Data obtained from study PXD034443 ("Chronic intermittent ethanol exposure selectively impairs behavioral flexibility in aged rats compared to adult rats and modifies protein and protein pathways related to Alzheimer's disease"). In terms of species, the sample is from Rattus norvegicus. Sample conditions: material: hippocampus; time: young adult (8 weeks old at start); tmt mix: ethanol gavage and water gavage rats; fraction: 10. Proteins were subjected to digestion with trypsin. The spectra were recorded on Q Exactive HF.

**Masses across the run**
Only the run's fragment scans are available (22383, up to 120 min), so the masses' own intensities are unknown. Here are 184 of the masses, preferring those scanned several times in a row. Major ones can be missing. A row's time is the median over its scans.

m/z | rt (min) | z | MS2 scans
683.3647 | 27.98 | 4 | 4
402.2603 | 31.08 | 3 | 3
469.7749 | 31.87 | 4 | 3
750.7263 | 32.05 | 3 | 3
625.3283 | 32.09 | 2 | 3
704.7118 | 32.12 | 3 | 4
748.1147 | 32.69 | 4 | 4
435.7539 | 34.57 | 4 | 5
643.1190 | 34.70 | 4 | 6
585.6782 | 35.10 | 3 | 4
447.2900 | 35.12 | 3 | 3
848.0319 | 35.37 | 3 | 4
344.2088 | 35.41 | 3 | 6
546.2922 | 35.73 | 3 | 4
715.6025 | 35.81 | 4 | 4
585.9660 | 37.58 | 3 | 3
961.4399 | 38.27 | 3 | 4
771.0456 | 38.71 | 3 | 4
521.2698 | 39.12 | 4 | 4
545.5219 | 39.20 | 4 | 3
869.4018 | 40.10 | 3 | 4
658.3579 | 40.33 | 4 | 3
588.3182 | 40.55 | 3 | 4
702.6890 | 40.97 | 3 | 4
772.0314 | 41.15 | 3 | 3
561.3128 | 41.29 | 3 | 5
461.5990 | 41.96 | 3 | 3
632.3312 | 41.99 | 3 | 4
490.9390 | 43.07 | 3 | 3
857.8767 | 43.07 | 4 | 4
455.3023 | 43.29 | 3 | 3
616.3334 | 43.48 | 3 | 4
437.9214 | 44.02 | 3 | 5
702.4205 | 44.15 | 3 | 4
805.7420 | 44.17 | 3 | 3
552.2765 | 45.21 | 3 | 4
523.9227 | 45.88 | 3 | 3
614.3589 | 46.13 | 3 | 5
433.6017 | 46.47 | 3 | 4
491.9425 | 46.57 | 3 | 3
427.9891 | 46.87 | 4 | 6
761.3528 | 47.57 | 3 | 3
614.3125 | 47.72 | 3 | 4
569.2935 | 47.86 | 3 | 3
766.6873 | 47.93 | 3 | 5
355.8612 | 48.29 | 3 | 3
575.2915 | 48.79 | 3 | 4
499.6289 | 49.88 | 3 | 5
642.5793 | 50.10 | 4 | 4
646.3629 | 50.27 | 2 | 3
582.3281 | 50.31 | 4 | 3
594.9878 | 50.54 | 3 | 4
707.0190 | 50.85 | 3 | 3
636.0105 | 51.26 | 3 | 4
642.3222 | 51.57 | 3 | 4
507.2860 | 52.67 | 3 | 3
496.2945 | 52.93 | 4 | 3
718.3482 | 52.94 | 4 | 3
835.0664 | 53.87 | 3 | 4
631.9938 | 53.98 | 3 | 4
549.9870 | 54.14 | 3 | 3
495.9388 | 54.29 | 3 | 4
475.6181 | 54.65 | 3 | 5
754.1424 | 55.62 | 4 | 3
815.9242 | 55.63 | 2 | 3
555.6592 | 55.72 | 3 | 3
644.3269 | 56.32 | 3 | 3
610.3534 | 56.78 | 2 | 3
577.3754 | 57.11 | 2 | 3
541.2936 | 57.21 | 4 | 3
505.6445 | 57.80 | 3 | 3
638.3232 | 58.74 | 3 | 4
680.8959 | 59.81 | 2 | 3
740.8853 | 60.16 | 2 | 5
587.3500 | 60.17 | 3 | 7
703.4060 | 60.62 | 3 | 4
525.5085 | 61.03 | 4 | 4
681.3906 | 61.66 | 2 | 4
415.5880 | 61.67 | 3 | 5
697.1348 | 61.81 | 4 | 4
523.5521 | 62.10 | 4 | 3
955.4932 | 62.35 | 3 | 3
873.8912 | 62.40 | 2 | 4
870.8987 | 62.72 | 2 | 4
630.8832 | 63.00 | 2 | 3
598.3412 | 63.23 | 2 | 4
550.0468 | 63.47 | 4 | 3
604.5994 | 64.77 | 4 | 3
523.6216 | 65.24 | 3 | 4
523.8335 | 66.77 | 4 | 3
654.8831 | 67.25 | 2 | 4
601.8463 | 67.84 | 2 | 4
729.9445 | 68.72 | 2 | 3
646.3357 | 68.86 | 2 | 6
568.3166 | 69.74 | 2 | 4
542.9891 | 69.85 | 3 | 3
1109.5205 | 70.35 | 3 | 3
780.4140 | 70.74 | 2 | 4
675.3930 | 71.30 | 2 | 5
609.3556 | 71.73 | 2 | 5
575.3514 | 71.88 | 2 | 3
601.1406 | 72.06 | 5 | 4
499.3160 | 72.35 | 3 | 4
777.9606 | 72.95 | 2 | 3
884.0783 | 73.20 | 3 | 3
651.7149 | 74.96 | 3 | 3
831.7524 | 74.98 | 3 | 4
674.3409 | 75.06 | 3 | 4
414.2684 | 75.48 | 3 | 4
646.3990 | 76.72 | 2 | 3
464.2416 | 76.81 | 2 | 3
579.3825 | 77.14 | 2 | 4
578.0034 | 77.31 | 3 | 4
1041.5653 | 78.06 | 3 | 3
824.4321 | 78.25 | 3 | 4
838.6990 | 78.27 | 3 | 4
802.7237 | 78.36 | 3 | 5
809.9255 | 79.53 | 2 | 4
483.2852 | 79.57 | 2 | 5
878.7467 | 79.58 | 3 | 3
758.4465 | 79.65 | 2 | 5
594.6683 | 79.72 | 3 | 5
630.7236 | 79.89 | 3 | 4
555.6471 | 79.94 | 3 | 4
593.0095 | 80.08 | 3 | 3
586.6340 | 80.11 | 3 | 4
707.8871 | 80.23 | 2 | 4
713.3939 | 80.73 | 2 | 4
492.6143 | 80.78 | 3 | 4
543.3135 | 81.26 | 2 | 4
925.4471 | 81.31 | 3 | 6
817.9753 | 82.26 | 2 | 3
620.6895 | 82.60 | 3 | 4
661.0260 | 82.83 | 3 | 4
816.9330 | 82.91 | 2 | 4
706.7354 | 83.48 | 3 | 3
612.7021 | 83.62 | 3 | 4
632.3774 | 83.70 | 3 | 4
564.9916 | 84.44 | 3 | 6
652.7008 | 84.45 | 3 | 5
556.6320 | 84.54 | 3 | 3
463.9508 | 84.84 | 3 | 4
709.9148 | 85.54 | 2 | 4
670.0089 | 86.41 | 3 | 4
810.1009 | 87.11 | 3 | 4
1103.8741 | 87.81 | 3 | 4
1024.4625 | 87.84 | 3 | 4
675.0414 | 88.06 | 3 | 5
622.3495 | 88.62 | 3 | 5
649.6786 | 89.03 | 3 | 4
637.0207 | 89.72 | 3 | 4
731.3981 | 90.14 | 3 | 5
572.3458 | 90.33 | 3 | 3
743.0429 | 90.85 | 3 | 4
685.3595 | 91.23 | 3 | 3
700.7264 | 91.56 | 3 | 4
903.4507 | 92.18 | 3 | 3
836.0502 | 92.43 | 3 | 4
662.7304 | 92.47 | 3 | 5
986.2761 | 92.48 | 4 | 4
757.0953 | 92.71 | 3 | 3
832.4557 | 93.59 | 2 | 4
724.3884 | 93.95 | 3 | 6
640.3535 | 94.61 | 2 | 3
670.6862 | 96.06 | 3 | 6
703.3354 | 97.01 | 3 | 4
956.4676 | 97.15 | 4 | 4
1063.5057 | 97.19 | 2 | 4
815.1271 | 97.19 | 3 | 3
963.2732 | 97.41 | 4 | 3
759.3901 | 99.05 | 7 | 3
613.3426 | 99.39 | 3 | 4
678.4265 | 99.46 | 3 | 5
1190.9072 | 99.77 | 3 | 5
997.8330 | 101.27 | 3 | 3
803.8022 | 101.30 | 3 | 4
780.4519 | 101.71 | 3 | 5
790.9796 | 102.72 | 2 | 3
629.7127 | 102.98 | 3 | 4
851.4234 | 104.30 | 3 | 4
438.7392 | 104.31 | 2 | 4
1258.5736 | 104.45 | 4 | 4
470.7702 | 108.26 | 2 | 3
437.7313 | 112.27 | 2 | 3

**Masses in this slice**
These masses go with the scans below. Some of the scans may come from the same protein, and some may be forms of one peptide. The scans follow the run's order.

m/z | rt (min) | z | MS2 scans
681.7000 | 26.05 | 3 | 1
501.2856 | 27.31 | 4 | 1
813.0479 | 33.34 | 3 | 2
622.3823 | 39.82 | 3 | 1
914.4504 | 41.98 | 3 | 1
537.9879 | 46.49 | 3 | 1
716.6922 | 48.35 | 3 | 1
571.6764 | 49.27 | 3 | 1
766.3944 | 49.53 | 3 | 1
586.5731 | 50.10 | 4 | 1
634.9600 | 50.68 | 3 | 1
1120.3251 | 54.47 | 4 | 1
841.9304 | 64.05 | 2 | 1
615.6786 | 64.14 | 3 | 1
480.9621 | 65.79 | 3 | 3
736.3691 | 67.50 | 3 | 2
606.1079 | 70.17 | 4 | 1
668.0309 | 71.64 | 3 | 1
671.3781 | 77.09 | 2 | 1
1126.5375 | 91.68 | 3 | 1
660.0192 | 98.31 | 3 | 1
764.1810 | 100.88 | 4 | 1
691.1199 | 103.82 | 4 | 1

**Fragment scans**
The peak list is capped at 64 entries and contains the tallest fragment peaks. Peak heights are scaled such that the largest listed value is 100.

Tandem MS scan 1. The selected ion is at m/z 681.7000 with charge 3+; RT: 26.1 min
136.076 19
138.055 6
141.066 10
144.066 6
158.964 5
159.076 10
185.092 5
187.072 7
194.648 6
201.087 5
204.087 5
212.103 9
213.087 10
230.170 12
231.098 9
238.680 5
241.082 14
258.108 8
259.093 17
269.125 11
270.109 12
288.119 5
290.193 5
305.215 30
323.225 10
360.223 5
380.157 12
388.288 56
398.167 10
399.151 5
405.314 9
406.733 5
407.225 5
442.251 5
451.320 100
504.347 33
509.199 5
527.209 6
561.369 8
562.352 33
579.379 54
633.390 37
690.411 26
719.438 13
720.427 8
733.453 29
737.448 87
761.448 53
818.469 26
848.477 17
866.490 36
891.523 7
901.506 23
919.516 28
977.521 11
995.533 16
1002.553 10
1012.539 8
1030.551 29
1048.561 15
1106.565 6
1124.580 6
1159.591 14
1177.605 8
Fragment annotation:
ion	m/z
y1 +K(+304.21)	451.320
y2 +Q	579.379
y2++	290.193
y4 +GT	737.448
y5 +E	866.490
y6 +E	995.533
y7 +E	1124.580
b2 +K(+304.21)A	504.347
b3 +E	633.390
b4 +G	690.411
b5 +A	761.448
b6 +G	818.469
b7 +T	919.516
b8 +E	1048.561
b9 +E	1177.605
y2-H2O	561.369
y2-NH3	562.352
y4-H2O	719.438
y4-NH3	720.427
y4-H2O++	360.223
y5-H2O	848.477
y6-H2O	977.521
y7-H2O	1106.565
b7-H2O	901.506
b8-H2O	1030.551
b9-H2O	1159.591
a1	405.314
a5	733.453
a7	891.523
int(GT-H2O)	141.066
int(GT)	159.076
int(EG)	187.072
int(AE)	201.087
int(TE-H2O)	213.087
int(TE)	231.098
int(EE-H2O)	241.082
int(AEG)	258.108
int(EE)	259.093
int(GTE-H2O)	270.109
int(GTE)	288.119
whole tag	305.215
Suggested sequence: K(+304.21)AEGAGTEEEGTQK(+304.21)
Posterior probability: 0.98

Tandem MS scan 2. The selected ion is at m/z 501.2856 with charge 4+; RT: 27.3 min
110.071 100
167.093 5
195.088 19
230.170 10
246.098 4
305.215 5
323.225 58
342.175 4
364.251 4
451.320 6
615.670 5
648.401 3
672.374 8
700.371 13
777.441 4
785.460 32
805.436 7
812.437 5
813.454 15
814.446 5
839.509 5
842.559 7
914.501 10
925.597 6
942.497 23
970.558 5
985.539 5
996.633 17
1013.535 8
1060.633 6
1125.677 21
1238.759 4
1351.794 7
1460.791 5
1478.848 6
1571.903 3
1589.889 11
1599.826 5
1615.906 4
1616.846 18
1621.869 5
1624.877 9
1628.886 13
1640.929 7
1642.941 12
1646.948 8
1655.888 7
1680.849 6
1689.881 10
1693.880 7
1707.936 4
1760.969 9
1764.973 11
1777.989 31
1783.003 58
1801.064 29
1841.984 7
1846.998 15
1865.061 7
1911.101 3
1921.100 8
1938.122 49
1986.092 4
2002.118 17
Fragment annotation: nothing assigned
Suggested sequence: not identified

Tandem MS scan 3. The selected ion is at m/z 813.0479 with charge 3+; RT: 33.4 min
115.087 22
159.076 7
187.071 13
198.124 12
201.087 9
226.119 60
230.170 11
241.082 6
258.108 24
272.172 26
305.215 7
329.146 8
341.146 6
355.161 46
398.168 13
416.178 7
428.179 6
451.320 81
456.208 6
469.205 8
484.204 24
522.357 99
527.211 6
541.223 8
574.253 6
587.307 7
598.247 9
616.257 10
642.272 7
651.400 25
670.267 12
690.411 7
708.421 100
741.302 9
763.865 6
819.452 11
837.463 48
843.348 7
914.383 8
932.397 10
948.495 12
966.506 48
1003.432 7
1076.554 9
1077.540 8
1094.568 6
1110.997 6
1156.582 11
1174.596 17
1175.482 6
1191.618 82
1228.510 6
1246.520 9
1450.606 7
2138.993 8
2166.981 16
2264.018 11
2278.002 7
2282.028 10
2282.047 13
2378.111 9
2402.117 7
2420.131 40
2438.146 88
Fragment annotation:
ion	m/z
y1 +K(+304.21)	451.320
y2 +A	522.357
y3 +E	651.400
y4 +G	708.421
y5 +E	837.463
y6 +E	966.506
y7 +Q	1094.568
y8 +P	1191.618
b3 +AGE	258.108
b4 +A	329.146
b5 +S	416.178
b7 +AE	616.257
b11	932.397
b12 +A	1003.432
b14 +DG	1175.482
b15 +A	1246.520
y4-H2O	690.411
y5-H2O	819.452
y6-H2O	948.495
y7-H2O	1076.554
y7-NH3	1077.540
y8-NH3	1174.596
y8-H2O++	587.307
b5-H2O	398.168
b6-H2O	469.205
b7-H2O	598.247
b10-H2O	843.348
b11-H2O	914.383
b15-H2O	1228.510
int(AS)	159.076
int(GE)	187.071
int(PQ-CO)	198.124
int(EA)	201.087
int(PQ)	226.119
int(DGAP)	341.146
int(PQE)	355.161
int(PQEE)	484.204
int(PQEEG)	541.223
int(PQEEGE)	670.267
whole tag	305.215
Suggested sequence: AGEASAESTGAADGAPQEEGEAK(+304.21)
Posterior probability: 0.99

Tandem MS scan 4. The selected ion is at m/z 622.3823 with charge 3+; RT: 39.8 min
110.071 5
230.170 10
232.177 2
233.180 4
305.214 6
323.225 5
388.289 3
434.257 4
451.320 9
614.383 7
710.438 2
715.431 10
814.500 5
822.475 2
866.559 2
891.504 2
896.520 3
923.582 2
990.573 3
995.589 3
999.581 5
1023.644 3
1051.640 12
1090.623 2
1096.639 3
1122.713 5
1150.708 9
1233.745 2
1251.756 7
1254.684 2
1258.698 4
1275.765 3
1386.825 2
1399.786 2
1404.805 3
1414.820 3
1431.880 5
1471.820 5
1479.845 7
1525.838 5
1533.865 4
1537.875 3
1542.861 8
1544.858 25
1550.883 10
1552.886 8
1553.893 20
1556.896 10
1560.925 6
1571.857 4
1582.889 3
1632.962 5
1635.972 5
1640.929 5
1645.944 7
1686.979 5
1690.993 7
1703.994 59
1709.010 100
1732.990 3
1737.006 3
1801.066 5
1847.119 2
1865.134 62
Fragment annotation:
ion	m/z
y1 +K(+304.21)	451.320
y2 +Y	614.383
y3 +T	715.431
y4 +V	814.500
y6 +GQ	999.581
y7 +K(+304.21)	1431.880
b1 +(+304.21)-E	434.257
b2 +K(+304.21)	866.559
b3 +G	923.582
b4 +Q	1051.640
b5 +V	1150.708
b6 +T	1251.756
b7 +Y	1414.820
b6-H2O	1233.745
a4	1023.644
a5	1122.713
a7	1386.825
prec	1865.134
whole tag	305.214
Suggested sequence: (+304.21)-EK(+304.21)GQVTYK(+304.21)
Posterior probability: 0.99

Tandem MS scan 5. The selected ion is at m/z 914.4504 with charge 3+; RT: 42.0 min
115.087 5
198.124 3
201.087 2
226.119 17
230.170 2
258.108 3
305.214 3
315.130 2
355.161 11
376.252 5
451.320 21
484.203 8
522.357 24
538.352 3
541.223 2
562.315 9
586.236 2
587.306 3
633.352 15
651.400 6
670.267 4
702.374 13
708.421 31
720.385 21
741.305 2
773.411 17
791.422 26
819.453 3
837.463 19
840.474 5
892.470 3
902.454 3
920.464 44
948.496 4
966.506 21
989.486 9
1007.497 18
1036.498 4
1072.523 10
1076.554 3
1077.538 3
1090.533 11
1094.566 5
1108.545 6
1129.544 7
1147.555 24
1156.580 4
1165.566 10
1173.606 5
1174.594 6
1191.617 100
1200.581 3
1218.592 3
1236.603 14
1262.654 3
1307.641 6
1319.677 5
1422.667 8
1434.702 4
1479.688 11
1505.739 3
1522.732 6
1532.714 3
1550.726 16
Compared with scan 3, this peptide measures about 304.21 Da heavier. Recurring here: scan 3's y1, y2, y3, y4, y5, y6, y7 and y8. Moved by the same mass: that scan's b3 to 562.315, b4 to 633.352, b5 to 720.385, b7 to 920.464, b11 to 1236.603.
Fragment annotation:
ion	m/z
y1 +K(+304.21)	451.320
y2 +A	522.357
y3 +E	651.400
y4 +G	708.421
y5 +E	837.463
y6 +E	966.506
y7 +Q	1094.566
y8 +P	1191.617
y9 +A	1262.654
y10 +G	1319.677
y11 +D	1434.702
y12 +A	1505.739
b1 +(+304.21)-A	376.252
b3 +GE	562.315
b4 +A	633.352
b5 +S	720.385
b6 +A	791.422
b7 +E	920.464
b8 +S	1007.497
b9 +T	1108.545
b10 +G	1165.566
b11 +A	1236.603
b12 +A	1307.641
b13 +D	1422.667
b14 +G	1479.688
b15 +A	1550.726
y5-H2O	819.453
y6-H2O	948.496
y7-H2O	1076.554
y7-NH3	1077.538
y8-H2O	1173.606
y8-NH3	1174.594
y8-H2O++	587.306
b5-H2O	702.374
b6-H2O	773.411
b7-H2O	902.454
b8-H2O	989.486
b10-H2O	1147.555
b11-H2O	1218.592
b15-H2O	1532.714
a7	892.470
a15	1522.732
int(PQ-CO)	198.124
int(EA)	201.087
int(PQ)	226.119
int(QE)	258.108
int(GAAD)	315.130
int(PQE)	355.161
int(PQEE)	484.203
int(PQEEG)	541.223
int(PQEEGE)	670.267
whole tag	305.214
Suggested sequence: (+304.21)-AGEASAESTGAADGAPQEEGEAK(+304.21)
Posterior probability: 0.99

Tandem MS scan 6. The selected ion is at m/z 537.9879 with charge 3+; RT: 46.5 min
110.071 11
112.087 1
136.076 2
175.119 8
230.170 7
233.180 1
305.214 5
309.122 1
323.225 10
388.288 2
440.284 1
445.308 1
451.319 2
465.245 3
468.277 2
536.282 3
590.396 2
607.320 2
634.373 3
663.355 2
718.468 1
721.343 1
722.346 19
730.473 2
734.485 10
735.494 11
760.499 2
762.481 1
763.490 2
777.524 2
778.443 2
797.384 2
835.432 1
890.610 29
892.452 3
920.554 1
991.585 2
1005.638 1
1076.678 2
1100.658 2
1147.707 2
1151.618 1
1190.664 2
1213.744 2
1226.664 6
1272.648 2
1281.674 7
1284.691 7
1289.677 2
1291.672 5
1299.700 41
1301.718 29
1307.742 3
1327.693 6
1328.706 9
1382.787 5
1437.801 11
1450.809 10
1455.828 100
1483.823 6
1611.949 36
Fragment annotation:
ion	m/z
y1 +R	175.119
y4 +GLK(+304.21)	777.524
y5 +L	890.610
y6 +D	1005.638
y7 +A	1076.678
y8 +A	1147.707
b1 +(+304.21)-C(+57.02)	465.245
b2 +A	536.282
b3 +A	607.320
b4 +D	722.346
b5 +L	835.432
b6 +G	892.452
y2-NH3	590.396
y4-NH3	760.499
prec	1611.949
Imm-R-NH3	112.087
whole tag	305.214
Suggested sequence: (+304.21)-C(+57.02)AADLGLK(+304.21)R
Posterior probability: 0.99

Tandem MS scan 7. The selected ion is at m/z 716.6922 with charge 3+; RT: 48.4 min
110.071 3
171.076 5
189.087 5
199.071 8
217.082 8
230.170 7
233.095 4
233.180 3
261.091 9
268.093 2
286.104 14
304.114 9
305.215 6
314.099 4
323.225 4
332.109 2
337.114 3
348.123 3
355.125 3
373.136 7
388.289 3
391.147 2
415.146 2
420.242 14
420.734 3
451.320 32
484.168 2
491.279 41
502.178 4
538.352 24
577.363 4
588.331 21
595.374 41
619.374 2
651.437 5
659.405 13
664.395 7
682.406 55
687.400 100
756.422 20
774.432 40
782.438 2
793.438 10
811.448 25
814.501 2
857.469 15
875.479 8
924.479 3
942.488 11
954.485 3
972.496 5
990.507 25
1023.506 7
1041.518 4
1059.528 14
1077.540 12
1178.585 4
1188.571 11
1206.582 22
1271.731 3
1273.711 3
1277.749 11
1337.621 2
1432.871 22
Fragment annotation:
ion	m/z
y1 +K(+304.21)	451.320
y2 +S	538.352
y3 +G	595.374
y4 +S	682.406
y5 +E	811.448
y6 +M	942.488
b1 +(+304.21)-D	420.242
b2 +A	491.279
b3 +P	588.331
b4 +V	687.400
b5 +S	774.432
b6 +T	875.479
b7 +D	990.507
b8 +S	1077.540
b9 +E	1206.582
b10 +M	1337.621
y3-H2O	577.363
y4-H2O	664.395
y5-H2O	793.438
y6-H2O	924.479
b5-H2O	756.422
b6-H2O	857.469
b7-H2O	972.496
b8-H2O	1059.528
b9-H2O	1188.571
a4	659.405
a9	1178.585
int(ST-H2O)	171.076
int(ST)	189.087
int(TD-H2O)	199.071
int(TD)	217.082
int(EM-CO)	233.095
int(EM)	261.091
int(STD-H2O)	286.104
int(STD)	304.114
int(DSE-H2O)	314.099
int(DSE)	332.109
int(SEM)	348.123
int(STDS)	391.147
whole tag	305.215
Suggested sequence: (+304.21)-DAPVSTDSEMESGSK(+304.21)
Posterior probability: 0.99

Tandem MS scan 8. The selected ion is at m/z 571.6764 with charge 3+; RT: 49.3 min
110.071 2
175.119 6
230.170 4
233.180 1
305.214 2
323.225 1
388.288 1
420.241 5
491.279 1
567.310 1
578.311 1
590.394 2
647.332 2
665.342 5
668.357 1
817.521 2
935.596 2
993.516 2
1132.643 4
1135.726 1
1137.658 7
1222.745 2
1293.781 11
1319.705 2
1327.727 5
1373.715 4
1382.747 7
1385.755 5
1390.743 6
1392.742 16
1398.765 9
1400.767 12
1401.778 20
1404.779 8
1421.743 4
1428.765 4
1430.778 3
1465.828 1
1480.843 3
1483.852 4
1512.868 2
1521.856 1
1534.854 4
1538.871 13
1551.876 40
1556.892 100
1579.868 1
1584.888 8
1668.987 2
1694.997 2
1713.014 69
Fragment annotation:
ion	m/z
y1 +R	175.119
y5	935.596
y8 +SSL	1222.745
y9 +A	1293.781
b1 +(+304.21)-D	420.241
b2 +A	491.279
b3 +S	578.311
b4 +S	665.342
b7 +LTN	993.516
y2-NH3	590.394
y4-NH3	817.521
b4-H2O	647.332
prec	1713.014
whole tag	305.214
Suggested sequence: (+304.21)-DASSLTNLK(+304.21)R
Posterior probability: 0.90

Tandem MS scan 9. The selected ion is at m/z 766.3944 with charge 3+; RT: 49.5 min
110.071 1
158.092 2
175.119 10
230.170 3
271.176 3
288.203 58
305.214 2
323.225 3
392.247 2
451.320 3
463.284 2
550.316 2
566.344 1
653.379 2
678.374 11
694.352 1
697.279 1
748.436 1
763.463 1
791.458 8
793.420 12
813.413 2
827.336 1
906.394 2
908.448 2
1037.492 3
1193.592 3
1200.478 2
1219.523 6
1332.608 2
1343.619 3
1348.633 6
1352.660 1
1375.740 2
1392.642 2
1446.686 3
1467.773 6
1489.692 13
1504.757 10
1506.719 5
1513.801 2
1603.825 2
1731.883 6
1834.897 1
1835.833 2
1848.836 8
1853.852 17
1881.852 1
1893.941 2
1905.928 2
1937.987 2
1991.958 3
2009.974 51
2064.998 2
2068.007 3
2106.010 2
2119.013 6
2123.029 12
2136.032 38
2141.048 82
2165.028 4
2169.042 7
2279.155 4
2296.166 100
Fragment annotation:
ion	m/z
y1 +R	175.119
y2 +L	288.203
y5 +QYD	694.352
y6 +V	793.420
y7 +D	908.448
y8 +E	1037.492
y9 +R	1193.592
y12 +PSE	1506.719
y15 +SQI	1834.897
y16 +A	1905.928
b1 +(+304.21)-S	392.247
b2 +A	463.284
b3 +S	550.316
b4 +Q	678.374
b5 +I	791.458
b11	1504.757
b12 +V	1603.825
b13 +Q	1731.883
b15 +YD	2009.974
y1-NH3	158.092
y2-NH3	271.176
y11-NH3	1392.642
y12-NH3	1489.692
b15-H2O	1991.958
a5	763.463
whole tag	305.214
Suggested sequence: (+304.21)-SASQIPSEREDVQYDLR
Posterior probability: 0.99

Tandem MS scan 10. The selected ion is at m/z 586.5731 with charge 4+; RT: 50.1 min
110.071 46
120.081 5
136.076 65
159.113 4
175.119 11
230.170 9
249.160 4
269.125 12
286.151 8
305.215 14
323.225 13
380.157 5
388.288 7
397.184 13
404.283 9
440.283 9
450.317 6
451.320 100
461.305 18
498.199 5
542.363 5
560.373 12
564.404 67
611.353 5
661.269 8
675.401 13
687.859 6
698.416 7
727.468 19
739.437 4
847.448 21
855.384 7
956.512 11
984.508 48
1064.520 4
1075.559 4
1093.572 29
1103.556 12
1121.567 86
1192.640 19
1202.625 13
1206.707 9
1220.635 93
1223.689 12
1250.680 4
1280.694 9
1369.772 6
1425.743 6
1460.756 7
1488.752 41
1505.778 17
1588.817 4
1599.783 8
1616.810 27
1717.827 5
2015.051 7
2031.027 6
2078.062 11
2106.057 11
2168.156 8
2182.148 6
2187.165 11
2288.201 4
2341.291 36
Fragment annotation:
ion	m/z
y1 +K(+304.21)	451.320
y2 +L	564.404
y3 +Y	727.468
b1 +(+304.21)-V	404.283
b2 +G	461.305
b3 +V	560.373
b4 +N(+0.98)	675.401
b6 +GD	847.448
b7 +H	984.508
b8 +H	1121.567
b9 +V	1220.635
b11++ +PG	687.859
b12 +N	1488.752
b13 +Q	1616.810
b3-H2O	542.363
b8-H2O	1103.556
b9-H2O	1202.625
b13-NH3	1599.783
a7	956.512
a8	1093.572
a9	1192.640
a12	1460.756
a13	1588.817
int(PGN)	269.125
int(PGNQ)	397.184
Imm-H	110.071
Imm-Y	136.076
whole tag	305.215
Suggested sequence: (+304.21)-VGVN(+0.98)GDHHVPGNQYLK(+304.21)
Posterior probability: 0.99

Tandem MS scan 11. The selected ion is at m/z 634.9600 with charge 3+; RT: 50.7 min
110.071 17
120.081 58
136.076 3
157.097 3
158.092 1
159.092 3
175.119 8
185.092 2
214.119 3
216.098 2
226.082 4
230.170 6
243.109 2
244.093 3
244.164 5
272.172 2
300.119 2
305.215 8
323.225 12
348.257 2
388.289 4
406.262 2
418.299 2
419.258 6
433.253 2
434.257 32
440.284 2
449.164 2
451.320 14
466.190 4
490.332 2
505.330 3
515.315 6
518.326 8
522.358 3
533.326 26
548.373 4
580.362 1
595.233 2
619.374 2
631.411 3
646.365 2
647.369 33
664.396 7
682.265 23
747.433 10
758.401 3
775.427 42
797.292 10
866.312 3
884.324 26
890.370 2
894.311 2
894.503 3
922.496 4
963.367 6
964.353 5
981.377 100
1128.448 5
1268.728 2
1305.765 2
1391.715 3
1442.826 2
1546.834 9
Fragment annotation:
ion	m/z
y1 +R	175.119
y3 +C(+57.02)M	466.190
y4 +E	595.233
y5 +S	682.265
y6 +D	797.292
y7 +S	884.324
y8 +P	981.377
y9 +F	1128.448
b1 +(+304.21)-E	434.257
b2 +V	533.326
b3 +N	647.369
b4 +Q	775.427
b5 +F	922.496
y1-NH3	158.092
y3-NH3	449.164
y7-H2O	866.312
y8-H2O	963.367
y8-NH3	964.353
b2-H2O	515.315
b4-NH3	758.401
a1	406.262
a2	505.330
a3	619.374
a4	747.433
a5	894.503
int(PS-CO)	157.097
int(PS)	185.092
int(VN)	214.119
int(NQ)	243.109
int(PSD)	300.119
Imm-F	120.081
whole tag	305.215
Suggested sequence: (+304.21)-EVNQFPSDSEC(+57.02)MR
Posterior probability: 0.99

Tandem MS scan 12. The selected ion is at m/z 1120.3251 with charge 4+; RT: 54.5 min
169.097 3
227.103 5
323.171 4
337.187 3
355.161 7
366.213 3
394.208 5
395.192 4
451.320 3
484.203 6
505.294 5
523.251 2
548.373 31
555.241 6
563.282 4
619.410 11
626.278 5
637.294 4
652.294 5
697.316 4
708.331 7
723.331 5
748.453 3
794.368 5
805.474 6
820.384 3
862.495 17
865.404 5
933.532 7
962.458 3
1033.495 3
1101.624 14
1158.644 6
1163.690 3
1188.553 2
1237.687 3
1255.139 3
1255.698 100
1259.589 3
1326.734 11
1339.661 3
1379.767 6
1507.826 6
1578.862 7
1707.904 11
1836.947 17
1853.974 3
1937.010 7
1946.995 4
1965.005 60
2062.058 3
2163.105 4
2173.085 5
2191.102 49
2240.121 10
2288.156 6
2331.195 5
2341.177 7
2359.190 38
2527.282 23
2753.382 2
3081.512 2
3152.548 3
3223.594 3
Fragment annotation:
ion	m/z
y1 +K(+304.21)	451.320
y2 +P	548.373
y3 +A	619.410
y4 +E	748.453
y5 +G	805.474
y6 +G	862.495
y7 +A	933.532
y9 +PA	1101.624
y10 +G	1158.644
y11 +P	1255.698
y12 +A	1326.734
b2 +(+304.21)-AE	505.294
b5 +PEK(+304.21)	1163.690
b7 +SE	1379.767
b9 +GA	1507.826
b10 +A	1578.862
b11 +E	1707.904
b12 +E	1836.947
b13 +Q	1965.005
b14 +P	2062.058
b15 +E	2191.102
b16 +P	2288.156
b17 +A	2359.190
b19 +PA	2527.282
b21 +PE	2753.382
b24 +QEA	3081.512
b25 +A	3152.548
b26 +A	3223.594
y4-NH3++	366.213
y11-H2O	1237.687
b13-H2O	1946.995
b15-H2O	2173.085
b17-H2O	2341.177
b19-H2O++	1255.139
a13	1937.010
a15	2163.105
a17	2331.195
int(PA)	169.097
int(EP)	227.103
int(APGP)	323.171
int(PAPA)	337.187
int(EQP)	355.161
int(PGPAA)	394.208
int(PEPA)	395.192
int(EEQP)	484.203
int(PAPEQ)	523.251
int(PEQEA)	555.241
int(PEPAPA)	563.282
int(PEQEAA)	626.278
int(PAPEQE)	652.294
Suggested sequence: (+304.21)-AEPEK(+304.21)SEGAAEEQPEPAPAPEQEAAAPGPAAGGEAPK(+304.21)
Posterior probability: 0.99

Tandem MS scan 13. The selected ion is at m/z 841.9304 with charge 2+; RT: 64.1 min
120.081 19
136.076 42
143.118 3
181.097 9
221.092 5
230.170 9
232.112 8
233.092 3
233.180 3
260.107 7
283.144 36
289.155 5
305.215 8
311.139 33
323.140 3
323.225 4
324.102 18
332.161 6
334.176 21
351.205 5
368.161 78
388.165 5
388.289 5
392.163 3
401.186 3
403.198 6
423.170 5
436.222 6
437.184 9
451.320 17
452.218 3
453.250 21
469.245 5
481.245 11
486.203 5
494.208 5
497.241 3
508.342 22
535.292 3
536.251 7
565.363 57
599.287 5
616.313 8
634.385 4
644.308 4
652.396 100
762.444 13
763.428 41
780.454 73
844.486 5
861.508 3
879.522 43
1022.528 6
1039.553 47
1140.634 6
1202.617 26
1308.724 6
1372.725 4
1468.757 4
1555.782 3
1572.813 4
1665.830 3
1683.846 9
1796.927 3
Fragment annotation:
ion	m/z
y1 +K(+304.21)	451.320
y2 +G	508.342
y3 +G	565.363
y4 +S	652.396
y5 +Q	780.454
y6 +V	879.522
y7 +C(+57.02)	1039.553
y8 +Y	1202.617
y10 +GL	1372.725
b2 +FY	311.139
b3 +G	368.161
b4 +L	481.245
b5 +Y	644.308
y4-H2O	634.385
y5-H2O	762.444
y5-NH3	763.428
y6-H2O	861.508
y7-NH3	1022.528
a2	283.144
a4	453.250
a5	616.313
int(YG)	221.092
int(C(+57.02)V-CO)	232.112
int(C(+57.02)V)	260.107
int(YC(+57.02))	324.102
int(YGL)	334.176
int(C(+57.02)VQ)	388.165
int(YC(+57.02)V)	423.170
int(LYC(+57.02))	437.184
int(GLYC(+57.02))	494.208
int(YGLY)	497.241
int(LYC(+57.02)V)	536.251
Imm-F	120.081
Imm-Y	136.076
whole tag	305.215
Suggested sequence: FYGLYC(+57.02)VQSGGK(+304.21)
Posterior probability: 0.99

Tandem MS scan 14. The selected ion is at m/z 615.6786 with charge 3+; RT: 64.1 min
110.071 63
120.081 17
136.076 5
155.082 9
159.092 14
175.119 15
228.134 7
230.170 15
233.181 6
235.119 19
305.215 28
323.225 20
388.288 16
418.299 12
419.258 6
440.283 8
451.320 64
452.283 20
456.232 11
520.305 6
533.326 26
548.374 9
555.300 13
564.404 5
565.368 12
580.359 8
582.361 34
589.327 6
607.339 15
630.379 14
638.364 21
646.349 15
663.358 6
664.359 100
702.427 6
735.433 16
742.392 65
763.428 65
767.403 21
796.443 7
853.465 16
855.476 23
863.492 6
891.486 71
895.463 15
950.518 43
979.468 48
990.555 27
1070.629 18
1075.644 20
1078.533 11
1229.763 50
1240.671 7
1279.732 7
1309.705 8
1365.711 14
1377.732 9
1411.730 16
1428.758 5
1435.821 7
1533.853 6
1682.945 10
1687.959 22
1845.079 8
Fragment annotation:
ion	m/z
y1 +K(+304.21)	451.320
y2 +M	582.361
y3 +C(+57.02)	742.392
y4 +I	855.476
b1 +(+304.21)-N	419.258
b2 +T	520.305
b3 +S	607.339
b4 +G	664.359
b5 +V	763.428
b6 +Q	891.486
b7 +V	990.555
b3-H2O	589.327
b4-H2O	646.349
a5	735.433
a6	863.492
whole tag	305.215
Suggested sequence: (+304.21)-NTSGVQVIC(+57.02)MK(+304.21)
Posterior probability: 0.99

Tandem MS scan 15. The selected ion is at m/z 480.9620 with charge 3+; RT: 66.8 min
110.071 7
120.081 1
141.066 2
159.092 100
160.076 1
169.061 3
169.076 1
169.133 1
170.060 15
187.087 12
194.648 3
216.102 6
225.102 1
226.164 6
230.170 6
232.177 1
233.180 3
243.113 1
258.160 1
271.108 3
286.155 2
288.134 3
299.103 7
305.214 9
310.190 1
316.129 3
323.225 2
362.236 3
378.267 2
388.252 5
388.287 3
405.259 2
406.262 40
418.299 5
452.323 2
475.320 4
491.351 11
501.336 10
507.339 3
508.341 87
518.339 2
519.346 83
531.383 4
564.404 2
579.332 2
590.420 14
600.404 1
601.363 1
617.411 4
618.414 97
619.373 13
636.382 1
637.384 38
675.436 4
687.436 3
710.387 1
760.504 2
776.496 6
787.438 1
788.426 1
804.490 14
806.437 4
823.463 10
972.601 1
Fragment annotation:
ion	m/z
y1++ +K(+304.21)	226.164
y2 +G	508.341
y3 +E	637.384
y4 +W	823.463
b1 +(+304.21)-T	406.262
b2 +I	519.346
b3 +V	618.414
b4 +W	804.490
y3-H2O	619.373
y3-H2O++	310.190
y4-NH3	806.437
b2-H2O	501.336
b3-H2O	600.404
a1	378.267
a2	491.351
a3	590.420
a4	776.496
int(VW-CO)	258.160
int(VW)	286.155
int(WE-CO)	288.134
int(WE)	316.129
Imm-W	159.092
whole tag	305.214
Suggested sequence: (+304.21)-TIVWEGK(+304.21)
Posterior probability: 0.99

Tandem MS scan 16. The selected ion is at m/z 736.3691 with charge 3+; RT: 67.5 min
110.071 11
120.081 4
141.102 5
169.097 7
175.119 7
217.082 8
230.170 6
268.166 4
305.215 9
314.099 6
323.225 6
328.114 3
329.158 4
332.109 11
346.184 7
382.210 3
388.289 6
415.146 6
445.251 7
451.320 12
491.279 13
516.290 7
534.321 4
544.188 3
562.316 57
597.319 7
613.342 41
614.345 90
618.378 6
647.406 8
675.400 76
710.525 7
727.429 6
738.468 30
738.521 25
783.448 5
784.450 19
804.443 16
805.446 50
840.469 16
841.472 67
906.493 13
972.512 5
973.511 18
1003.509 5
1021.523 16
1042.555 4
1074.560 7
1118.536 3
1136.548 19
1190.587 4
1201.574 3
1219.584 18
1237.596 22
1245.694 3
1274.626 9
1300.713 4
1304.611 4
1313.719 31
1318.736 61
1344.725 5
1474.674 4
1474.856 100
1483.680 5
Fragment annotation:
ion	m/z
y1 +R	175.119
y3 +NG	346.184
y4 +V	445.251
y5 +A	516.290
y6 +P	613.342
y8 +GI	783.448
y9 +G	840.469
b2 +(+304.21)-GE	491.279
b3 +A	562.316
b4 +I	675.400
b5 +E	804.443
y3-NH3	329.158
a3	534.321
a4	647.406
int(GIP)	268.166
int(TDD-H2O)	314.099
int(TDD)	332.109
int(PAVN)	382.210
whole tag	305.215
Suggested sequence: (+304.21)-GEAIETDDTMGGIPAVNGR
Posterior probability: 0.99

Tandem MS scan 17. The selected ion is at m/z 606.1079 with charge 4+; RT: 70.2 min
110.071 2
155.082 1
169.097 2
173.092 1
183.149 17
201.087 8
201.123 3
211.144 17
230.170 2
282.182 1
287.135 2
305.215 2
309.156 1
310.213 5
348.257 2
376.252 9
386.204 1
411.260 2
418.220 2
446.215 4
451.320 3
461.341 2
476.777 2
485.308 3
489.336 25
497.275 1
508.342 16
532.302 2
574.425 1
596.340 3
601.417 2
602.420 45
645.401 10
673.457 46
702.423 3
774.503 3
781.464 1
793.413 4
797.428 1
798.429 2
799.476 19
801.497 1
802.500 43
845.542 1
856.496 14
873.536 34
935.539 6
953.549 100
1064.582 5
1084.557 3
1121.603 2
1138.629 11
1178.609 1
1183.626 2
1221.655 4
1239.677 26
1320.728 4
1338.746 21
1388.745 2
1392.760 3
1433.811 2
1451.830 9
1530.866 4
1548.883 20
Fragment annotation:
ion	m/z
y1 +K(+304.21)	451.320
y2 +G	508.342
y3 +H	645.401
y4 +G	702.423
y5 +P	799.476
y6 +G	856.496
y7 +P	953.549
y9 +GQ	1138.629
y10 +T	1239.677
y11 +V	1338.746
y12 +L	1451.830
y13 +P	1548.883
b1 +(+304.21)-A	376.252
b2 +I	489.336
b3 +L	602.420
b4 +A	673.457
b5 +E	802.500
b6 +A	873.536
y8-NH3	1064.582
y9-NH3	1121.603
y11-H2O	1320.728
y12-H2O	1433.811
y13-H2O	1530.866
a1	348.257
a2	461.341
a3	574.425
a5	774.503
a6	845.542
int(PG)	155.082
int(AP)	169.097
int(AE-CO)	173.092
int(PL-CO)	183.149
int(AE)	201.087
int(VT)	201.123
int(PL)	211.144
int(APL)	282.182
int(TGQ)	287.135
int(PGPG)	309.156
int(PLV)	310.213
int(VTGQ)	386.204
int(PLVT)	411.260
int(PGPGH)	446.215
int(PLVTGQ)	596.340
Imm-H	110.071
whole tag	305.215
Suggested sequence: (+304.21)-AILAEAPLVTGQPGPGHGK(+304.21)
Posterior probability: 0.99

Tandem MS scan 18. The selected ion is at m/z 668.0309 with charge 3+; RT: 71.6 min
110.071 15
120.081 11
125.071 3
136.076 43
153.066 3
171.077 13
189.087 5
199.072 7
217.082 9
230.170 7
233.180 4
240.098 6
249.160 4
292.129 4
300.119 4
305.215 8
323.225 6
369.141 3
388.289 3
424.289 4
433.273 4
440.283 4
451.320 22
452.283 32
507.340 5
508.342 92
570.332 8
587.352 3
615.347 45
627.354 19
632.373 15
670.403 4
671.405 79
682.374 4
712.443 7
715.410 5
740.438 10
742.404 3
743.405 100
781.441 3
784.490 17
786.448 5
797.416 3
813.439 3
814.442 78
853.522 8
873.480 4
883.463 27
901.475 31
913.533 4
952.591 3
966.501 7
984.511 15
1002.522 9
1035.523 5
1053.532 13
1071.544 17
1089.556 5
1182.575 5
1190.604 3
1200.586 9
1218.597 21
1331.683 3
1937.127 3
Fragment annotation:
ion	m/z
y1 +K(+304.21)	451.320
y2 +G	508.342
y3 +Y	671.405
y4 +L	784.490
y5 +E	913.533
b1 +(+304.21)-F	452.283
b2 +Y	615.347
b3 +Q	743.405
b4 +A	814.442
b5 +S	901.475
b6 +T	1002.522
b7 +S	1089.556
b8 +E	1218.597
b9 +L	1331.683
b4-NH3	797.416
b5-H2O	883.463
b6-H2O	984.511
b7-H2O	1071.544
b8-H2O	1200.586
a1	424.289
a2	587.352
a3	715.410
a4	786.448
a5	873.480
a8	1190.604
int(ST-H2O)	171.077
int(ST)	189.087
int(SE-H2O)	199.072
int(SE)	217.082
int(YQ)	292.129
Imm-F	120.081
Imm-Y	136.076
whole tag	305.215
Suggested sequence: (+304.21)-FYQASTSELYGK(+304.21)
Posterior probability: 0.99

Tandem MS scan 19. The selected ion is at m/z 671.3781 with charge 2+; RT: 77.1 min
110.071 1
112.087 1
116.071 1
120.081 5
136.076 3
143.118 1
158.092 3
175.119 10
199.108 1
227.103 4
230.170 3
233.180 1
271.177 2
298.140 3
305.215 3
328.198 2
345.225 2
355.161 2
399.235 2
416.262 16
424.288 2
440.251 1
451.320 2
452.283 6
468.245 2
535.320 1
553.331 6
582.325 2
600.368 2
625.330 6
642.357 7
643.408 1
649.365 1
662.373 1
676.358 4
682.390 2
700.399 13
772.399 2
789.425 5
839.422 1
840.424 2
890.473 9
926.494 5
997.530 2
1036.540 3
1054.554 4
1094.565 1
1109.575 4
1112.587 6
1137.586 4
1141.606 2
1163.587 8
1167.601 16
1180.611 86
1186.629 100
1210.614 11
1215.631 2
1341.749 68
Fragment annotation:
ion	m/z
y1 +R	175.119
y3 +GL	345.225
y4 +A	416.262
y6 +PE	642.357
y7 +F	789.425
y8 +T	890.473
b1 +(+304.21)-F	452.283
b2 +T	553.331
b3 +F	700.399
b5 +PE	926.494
b6 +A	997.530
b7 +G	1054.554
y1-NH3	158.092
y2-NH3	271.177
y3-NH3	328.198
y4-NH3	399.235
y6-NH3	625.330
y7-NH3	772.399
b2-H2O	535.320
b3-H2O	682.390
b7-H2O	1036.540
a1	424.288
prec-H2O++	662.373
prec	1341.749
int(PEA)	298.140
int(PEAG)	355.161
int(PEAGL)	468.245
Imm-R-NH3	112.087
Imm-F	120.081
whole tag	305.215
Suggested sequence: (+304.21)-FTFPEAGLR
Posterior probability: 0.99

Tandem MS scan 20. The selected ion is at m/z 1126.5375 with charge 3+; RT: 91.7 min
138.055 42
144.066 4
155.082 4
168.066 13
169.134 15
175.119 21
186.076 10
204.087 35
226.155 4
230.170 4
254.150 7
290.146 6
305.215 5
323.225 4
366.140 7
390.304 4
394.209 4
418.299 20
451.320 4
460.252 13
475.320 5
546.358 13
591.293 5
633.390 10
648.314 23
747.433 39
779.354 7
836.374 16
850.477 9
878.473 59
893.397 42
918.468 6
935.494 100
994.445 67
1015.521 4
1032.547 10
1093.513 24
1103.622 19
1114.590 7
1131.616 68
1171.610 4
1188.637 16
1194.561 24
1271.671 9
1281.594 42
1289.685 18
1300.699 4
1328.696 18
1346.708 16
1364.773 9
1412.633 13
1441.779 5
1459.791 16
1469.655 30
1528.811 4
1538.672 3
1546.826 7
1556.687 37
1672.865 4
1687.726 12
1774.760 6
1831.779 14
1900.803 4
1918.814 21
Fragment annotation:
ion	m/z
y1 +R	175.119
y2 +D	290.146
y4 +GL	460.252
y5 +M	591.293
y6 +G	648.314
y7 +M	779.354
y8 +G	836.374
y9 +G	893.397
y10 +T	994.445
y11 +V	1093.513
y12 +T	1194.561
y13 +S	1281.594
y14 +M	1412.633
y15 +G	1469.655
y16 +S	1556.687
y17 +M	1687.726
y18 +S	1774.760
y19 +G	1831.779
y20 +S	1918.814
b1 +(+304.21)-I	418.299
b2 +G	475.320
b3 +A	546.358
b4 +S	633.390
b5 +N	747.433
b6 +M	878.473
b7 +G	935.494
b8 +P	1032.547
b9 +V	1131.616
b10 +G	1188.637
b11 +T	1289.685
b12 +G	1346.708
b13 +I	1459.791
b14 +S	1546.826
y16-H2O	1538.672
y20-H2O	1900.803
b7-NH3	918.468
b8-NH3	1015.521
b9-NH3	1114.590
b10-NH3	1171.610
b11-H2O	1271.671
b12-H2O	1328.696
b13-H2O	1441.779
b14-H2O	1528.811
b16-H2O	1672.865
a1	390.304
a6	850.477
a9	1103.622
int(GP)	155.082
int(GPV)	254.150
whole tag	305.215
Suggested sequence: (+304.21)-IGASNMGPVGTGISGSMSGMSTVTGGMGMGLDR
Posterior probability: 0.99

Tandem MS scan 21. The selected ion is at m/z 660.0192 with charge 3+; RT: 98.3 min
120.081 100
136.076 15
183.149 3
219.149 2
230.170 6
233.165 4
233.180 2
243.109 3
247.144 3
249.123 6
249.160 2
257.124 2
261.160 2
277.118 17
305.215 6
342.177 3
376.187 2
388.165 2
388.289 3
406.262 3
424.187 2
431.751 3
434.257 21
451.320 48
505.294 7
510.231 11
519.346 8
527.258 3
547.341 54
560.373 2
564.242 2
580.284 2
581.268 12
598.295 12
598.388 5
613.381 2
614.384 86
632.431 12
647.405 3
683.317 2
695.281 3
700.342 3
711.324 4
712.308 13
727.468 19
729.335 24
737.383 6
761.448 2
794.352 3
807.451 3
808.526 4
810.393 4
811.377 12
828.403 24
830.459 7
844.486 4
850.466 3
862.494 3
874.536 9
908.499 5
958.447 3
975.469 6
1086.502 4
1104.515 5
Fragment annotation:
ion	m/z
y1 +K(+304.21)	451.320
y2 +Y	614.384
y3 +L	727.468
y4 +F	874.536
b2 +QN	243.109
b3 +V	342.177
b5 +NA	527.258
b6 +A	598.295
b7 +M	729.335
b8 +V	828.403
b9 +F	975.469
b10 +E	1104.515
b5-NH3	510.231
b6-H2O	580.284
b6-NH3	581.268
b7-H2O	711.324
b7-NH3	712.308
b8-H2O	810.393
b8-NH3	811.377
b9-NH3	958.447
b10-H2O	1086.502
int(VF-CO)	219.149
int(FL-CO)	233.165
int(VF)	247.144
int(FE-CO)	249.123
int(NAA)	257.124
int(FL)	261.160
int(FE)	277.118
int(VFE)	376.187
int(NAAM)	388.165
int(FEF)	424.187
Imm-F	120.081
Imm-Y	136.076
whole tag	305.215
Suggested sequence: QNVNAAMVFEFLYK(+304.21)
Posterior probability: 0.99

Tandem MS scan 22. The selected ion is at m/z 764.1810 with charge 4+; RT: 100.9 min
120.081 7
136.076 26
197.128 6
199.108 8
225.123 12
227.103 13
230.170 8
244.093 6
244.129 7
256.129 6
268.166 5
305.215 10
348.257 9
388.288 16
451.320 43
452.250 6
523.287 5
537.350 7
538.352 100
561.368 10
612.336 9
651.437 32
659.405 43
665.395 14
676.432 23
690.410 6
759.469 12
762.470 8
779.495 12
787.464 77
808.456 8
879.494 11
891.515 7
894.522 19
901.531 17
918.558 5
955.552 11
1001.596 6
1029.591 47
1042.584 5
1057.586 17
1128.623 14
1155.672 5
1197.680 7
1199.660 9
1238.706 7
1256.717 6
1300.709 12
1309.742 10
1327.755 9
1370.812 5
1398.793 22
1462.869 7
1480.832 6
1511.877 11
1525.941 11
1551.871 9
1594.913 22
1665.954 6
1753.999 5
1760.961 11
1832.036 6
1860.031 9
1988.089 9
Fragment annotation:
ion	m/z
y1 +K(+304.21)	451.320
y2 +S	538.352
y3 +L	651.437
y4 +Q	779.495
y5 +D	894.522
y6 +Y	1057.586
y7 +A	1128.623
y8 +A	1199.660
y9 +T	1300.709
b5	901.531
b6 +Q	1029.591
b8 +PA	1197.680
b14	1753.999
y4-NH3	762.470
b2-H2O	225.123
b11-H2O	1480.832
b12-H2O	1551.871
a6	1001.596
int(PE-CO)	199.108
int(PE)	227.103
int(DQ)	244.093
int(TAA)	244.129
int(PAS)	256.129
int(K(+304.21)Q)	561.368
int(PEK(+304.21))	659.405
int(EK(+304.21)Q)	690.410
int(PEK(+304.21)Q)	787.464
int(PEK(+304.21)QPA)	955.552
Imm-Y	136.076
whole tag	305.215
Suggested sequence: (+42.01)-SLPEK(+304.21)QPASLTAALTAAYDQLSK(+304.21)
Posterior probability: 0.99

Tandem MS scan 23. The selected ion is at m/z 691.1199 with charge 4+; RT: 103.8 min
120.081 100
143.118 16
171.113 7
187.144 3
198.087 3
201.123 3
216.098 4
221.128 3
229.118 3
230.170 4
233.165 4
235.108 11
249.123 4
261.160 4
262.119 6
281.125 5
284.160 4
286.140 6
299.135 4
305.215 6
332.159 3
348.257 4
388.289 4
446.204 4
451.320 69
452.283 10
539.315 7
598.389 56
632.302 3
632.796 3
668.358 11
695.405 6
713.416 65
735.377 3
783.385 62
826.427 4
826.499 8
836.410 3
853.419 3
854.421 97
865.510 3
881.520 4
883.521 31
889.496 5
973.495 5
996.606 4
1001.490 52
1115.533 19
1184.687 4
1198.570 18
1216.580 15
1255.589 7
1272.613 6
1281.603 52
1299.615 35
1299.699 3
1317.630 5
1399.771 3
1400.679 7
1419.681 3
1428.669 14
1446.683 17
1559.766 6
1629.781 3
Fragment annotation:
ion	m/z
y1 +K(+304.21)	451.320
y2 +F	598.389
y3 +D	713.416
y4 +I	826.499
y5 +G	883.521
y6 +I	996.606
y8 +ST	1184.687
b1 +(+304.21)-F	452.283
b2 +S	539.315
b3 +E	668.358
b4 +D	783.385
b5 +A	854.421
b6 +F	1001.490
b7 +N	1115.533
b8 +T	1216.580
b9 +T	1317.630
y3-H2O	695.405
y5-H2O	865.510
b5-H2O	836.410
b8-H2O	1198.570
b9-H2O	1299.615
b10-H2O	1446.683
b11-H2O	1559.766
a5	826.427
a6	973.495
int(IG-CO)	143.118
int(IG)	171.113
int(NT-H2O)	198.087
int(IS)	201.123
int(NT)	216.098
int(TF-CO)	221.128
int(ID)	229.118
int(FI-CO)	233.165
int(TF)	249.123
int(FI)	261.160
int(FN)	262.119
int(GID)	286.140
Imm-F	120.081
whole tag	305.215
Suggested sequence: (+304.21)-FSEDAFNTTFISTIGIDFK(+304.21)
Posterior probability: 0.99

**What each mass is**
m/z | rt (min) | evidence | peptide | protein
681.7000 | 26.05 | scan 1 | K(+304.21)AEGAGTEEEGTQK(+304.21) | Basp1
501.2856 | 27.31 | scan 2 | no label | -
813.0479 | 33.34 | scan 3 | AGEASAESTGAADGAPQEEGEAK(+304.21) | Basp1
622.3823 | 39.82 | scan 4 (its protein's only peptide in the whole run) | (+304.21)-EK(+304.21)GQVTYK(+304.21) | LINE-1 retrotransposable element ORF1 protein (Q6TXE2) (rests on one peptide)
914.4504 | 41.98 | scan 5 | (+304.21)-AGEASAESTGAADGAPQEEGEAK(+304.21) | Basp1
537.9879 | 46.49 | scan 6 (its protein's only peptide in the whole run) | (+304.21)-C(+57.02)AADLGLK(+304.21)R | Hint1 (rests on one peptide)
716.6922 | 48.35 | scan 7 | (+304.21)-DAPVSTDSEMESGSK(+304.21) | Arhgap25
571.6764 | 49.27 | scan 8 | (+304.21)-DASSLTNLK(+304.21)R | Plppr4
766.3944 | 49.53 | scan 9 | (+304.21)-SASQIPSEREDVQYDLR | Pip5k1c
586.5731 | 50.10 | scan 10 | (+304.21)-VGVN(+0.98)GDHHVPGNQYLK(+304.21) | Plppr4
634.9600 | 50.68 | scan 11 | (+304.21)-EVNQFPSDSEC(+57.02)MR | Ankrd17
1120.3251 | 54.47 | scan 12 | (+304.21)-AEPEK(+304.21)SEGAAEEQPEPAPAPEQEAAAPGPAAGGEAPK(+304.21) | Basp1
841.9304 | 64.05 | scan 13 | FYGLYC(+57.02)VQSGGK(+304.21) | Pip5k1c
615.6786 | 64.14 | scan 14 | (+304.21)-NTSGVQVIC(+57.02)MK(+304.21) | Ap2m1
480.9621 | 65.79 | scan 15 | (+304.21)-TIVWEGK(+304.21) | Gmds
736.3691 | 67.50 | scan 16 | (+304.21)-GEAIETDDTMGGIPAVNGR | Pip5k1c
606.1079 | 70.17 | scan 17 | (+304.21)-AILAEAPLVTGQPGPGHGK(+304.21) | Pip5k1c
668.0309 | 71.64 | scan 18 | (+304.21)-FYQASTSELYGK(+304.21) | Gmds
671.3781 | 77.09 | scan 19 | (+304.21)-FTFPEAGLR | Slc24a4
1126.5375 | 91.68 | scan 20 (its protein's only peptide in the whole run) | (+304.21)-IGASNMGPVGTGISGSMSGMSTVTGGMGMGLDR | Myef2 (rests on one peptide)
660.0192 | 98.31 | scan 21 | QNVNAAMVFEFLYK(+304.21) | Ap2m1
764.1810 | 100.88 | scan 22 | (+42.01)-SLPEK(+304.21)QPASLTAALTAAYDQLSK(+304.21) | Map4
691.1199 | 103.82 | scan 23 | (+304.21)-FSEDAFNTTFISTIGIDFK(+304.21) | Rab8b

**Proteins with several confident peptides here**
- Scans 1, 3, 5 and 12: 3 peptides of Brain acid soluble protein 1 (Basp1, Q05175). These scans cover residues 25-38 and 86-145 of its 220 residues.
- Scans 8 and 10: 2 peptides of Phospholipid phosphatase-related protein type 4 (Plppr4, Q7TMB7). These scans cover residues 383-392 and 490-505 of its 766 residues.
- Scans 9, 13, 16 and 17: 4 peptides of Phosphatidylinositol 4-phosphate 5-kinase type-1 gamma (Pip5k1c, Q5I6B8). These scans cover residues 38-56, 220-231, 368-386 and 475-491 of its 688 residues.
- Scans 14 and 21: 2 peptides of AP-2 complex subunit mu (Ap2m1, P84092). These scans cover residues 71-84 and 329-339 of its 435 residues.
- Scans 15 and 18: 2 peptides of GDP-mannose 4,6 dehydratase (Gmds, F7FFK9). These scans cover residues 150-161 and 295-301 of its 372 residues.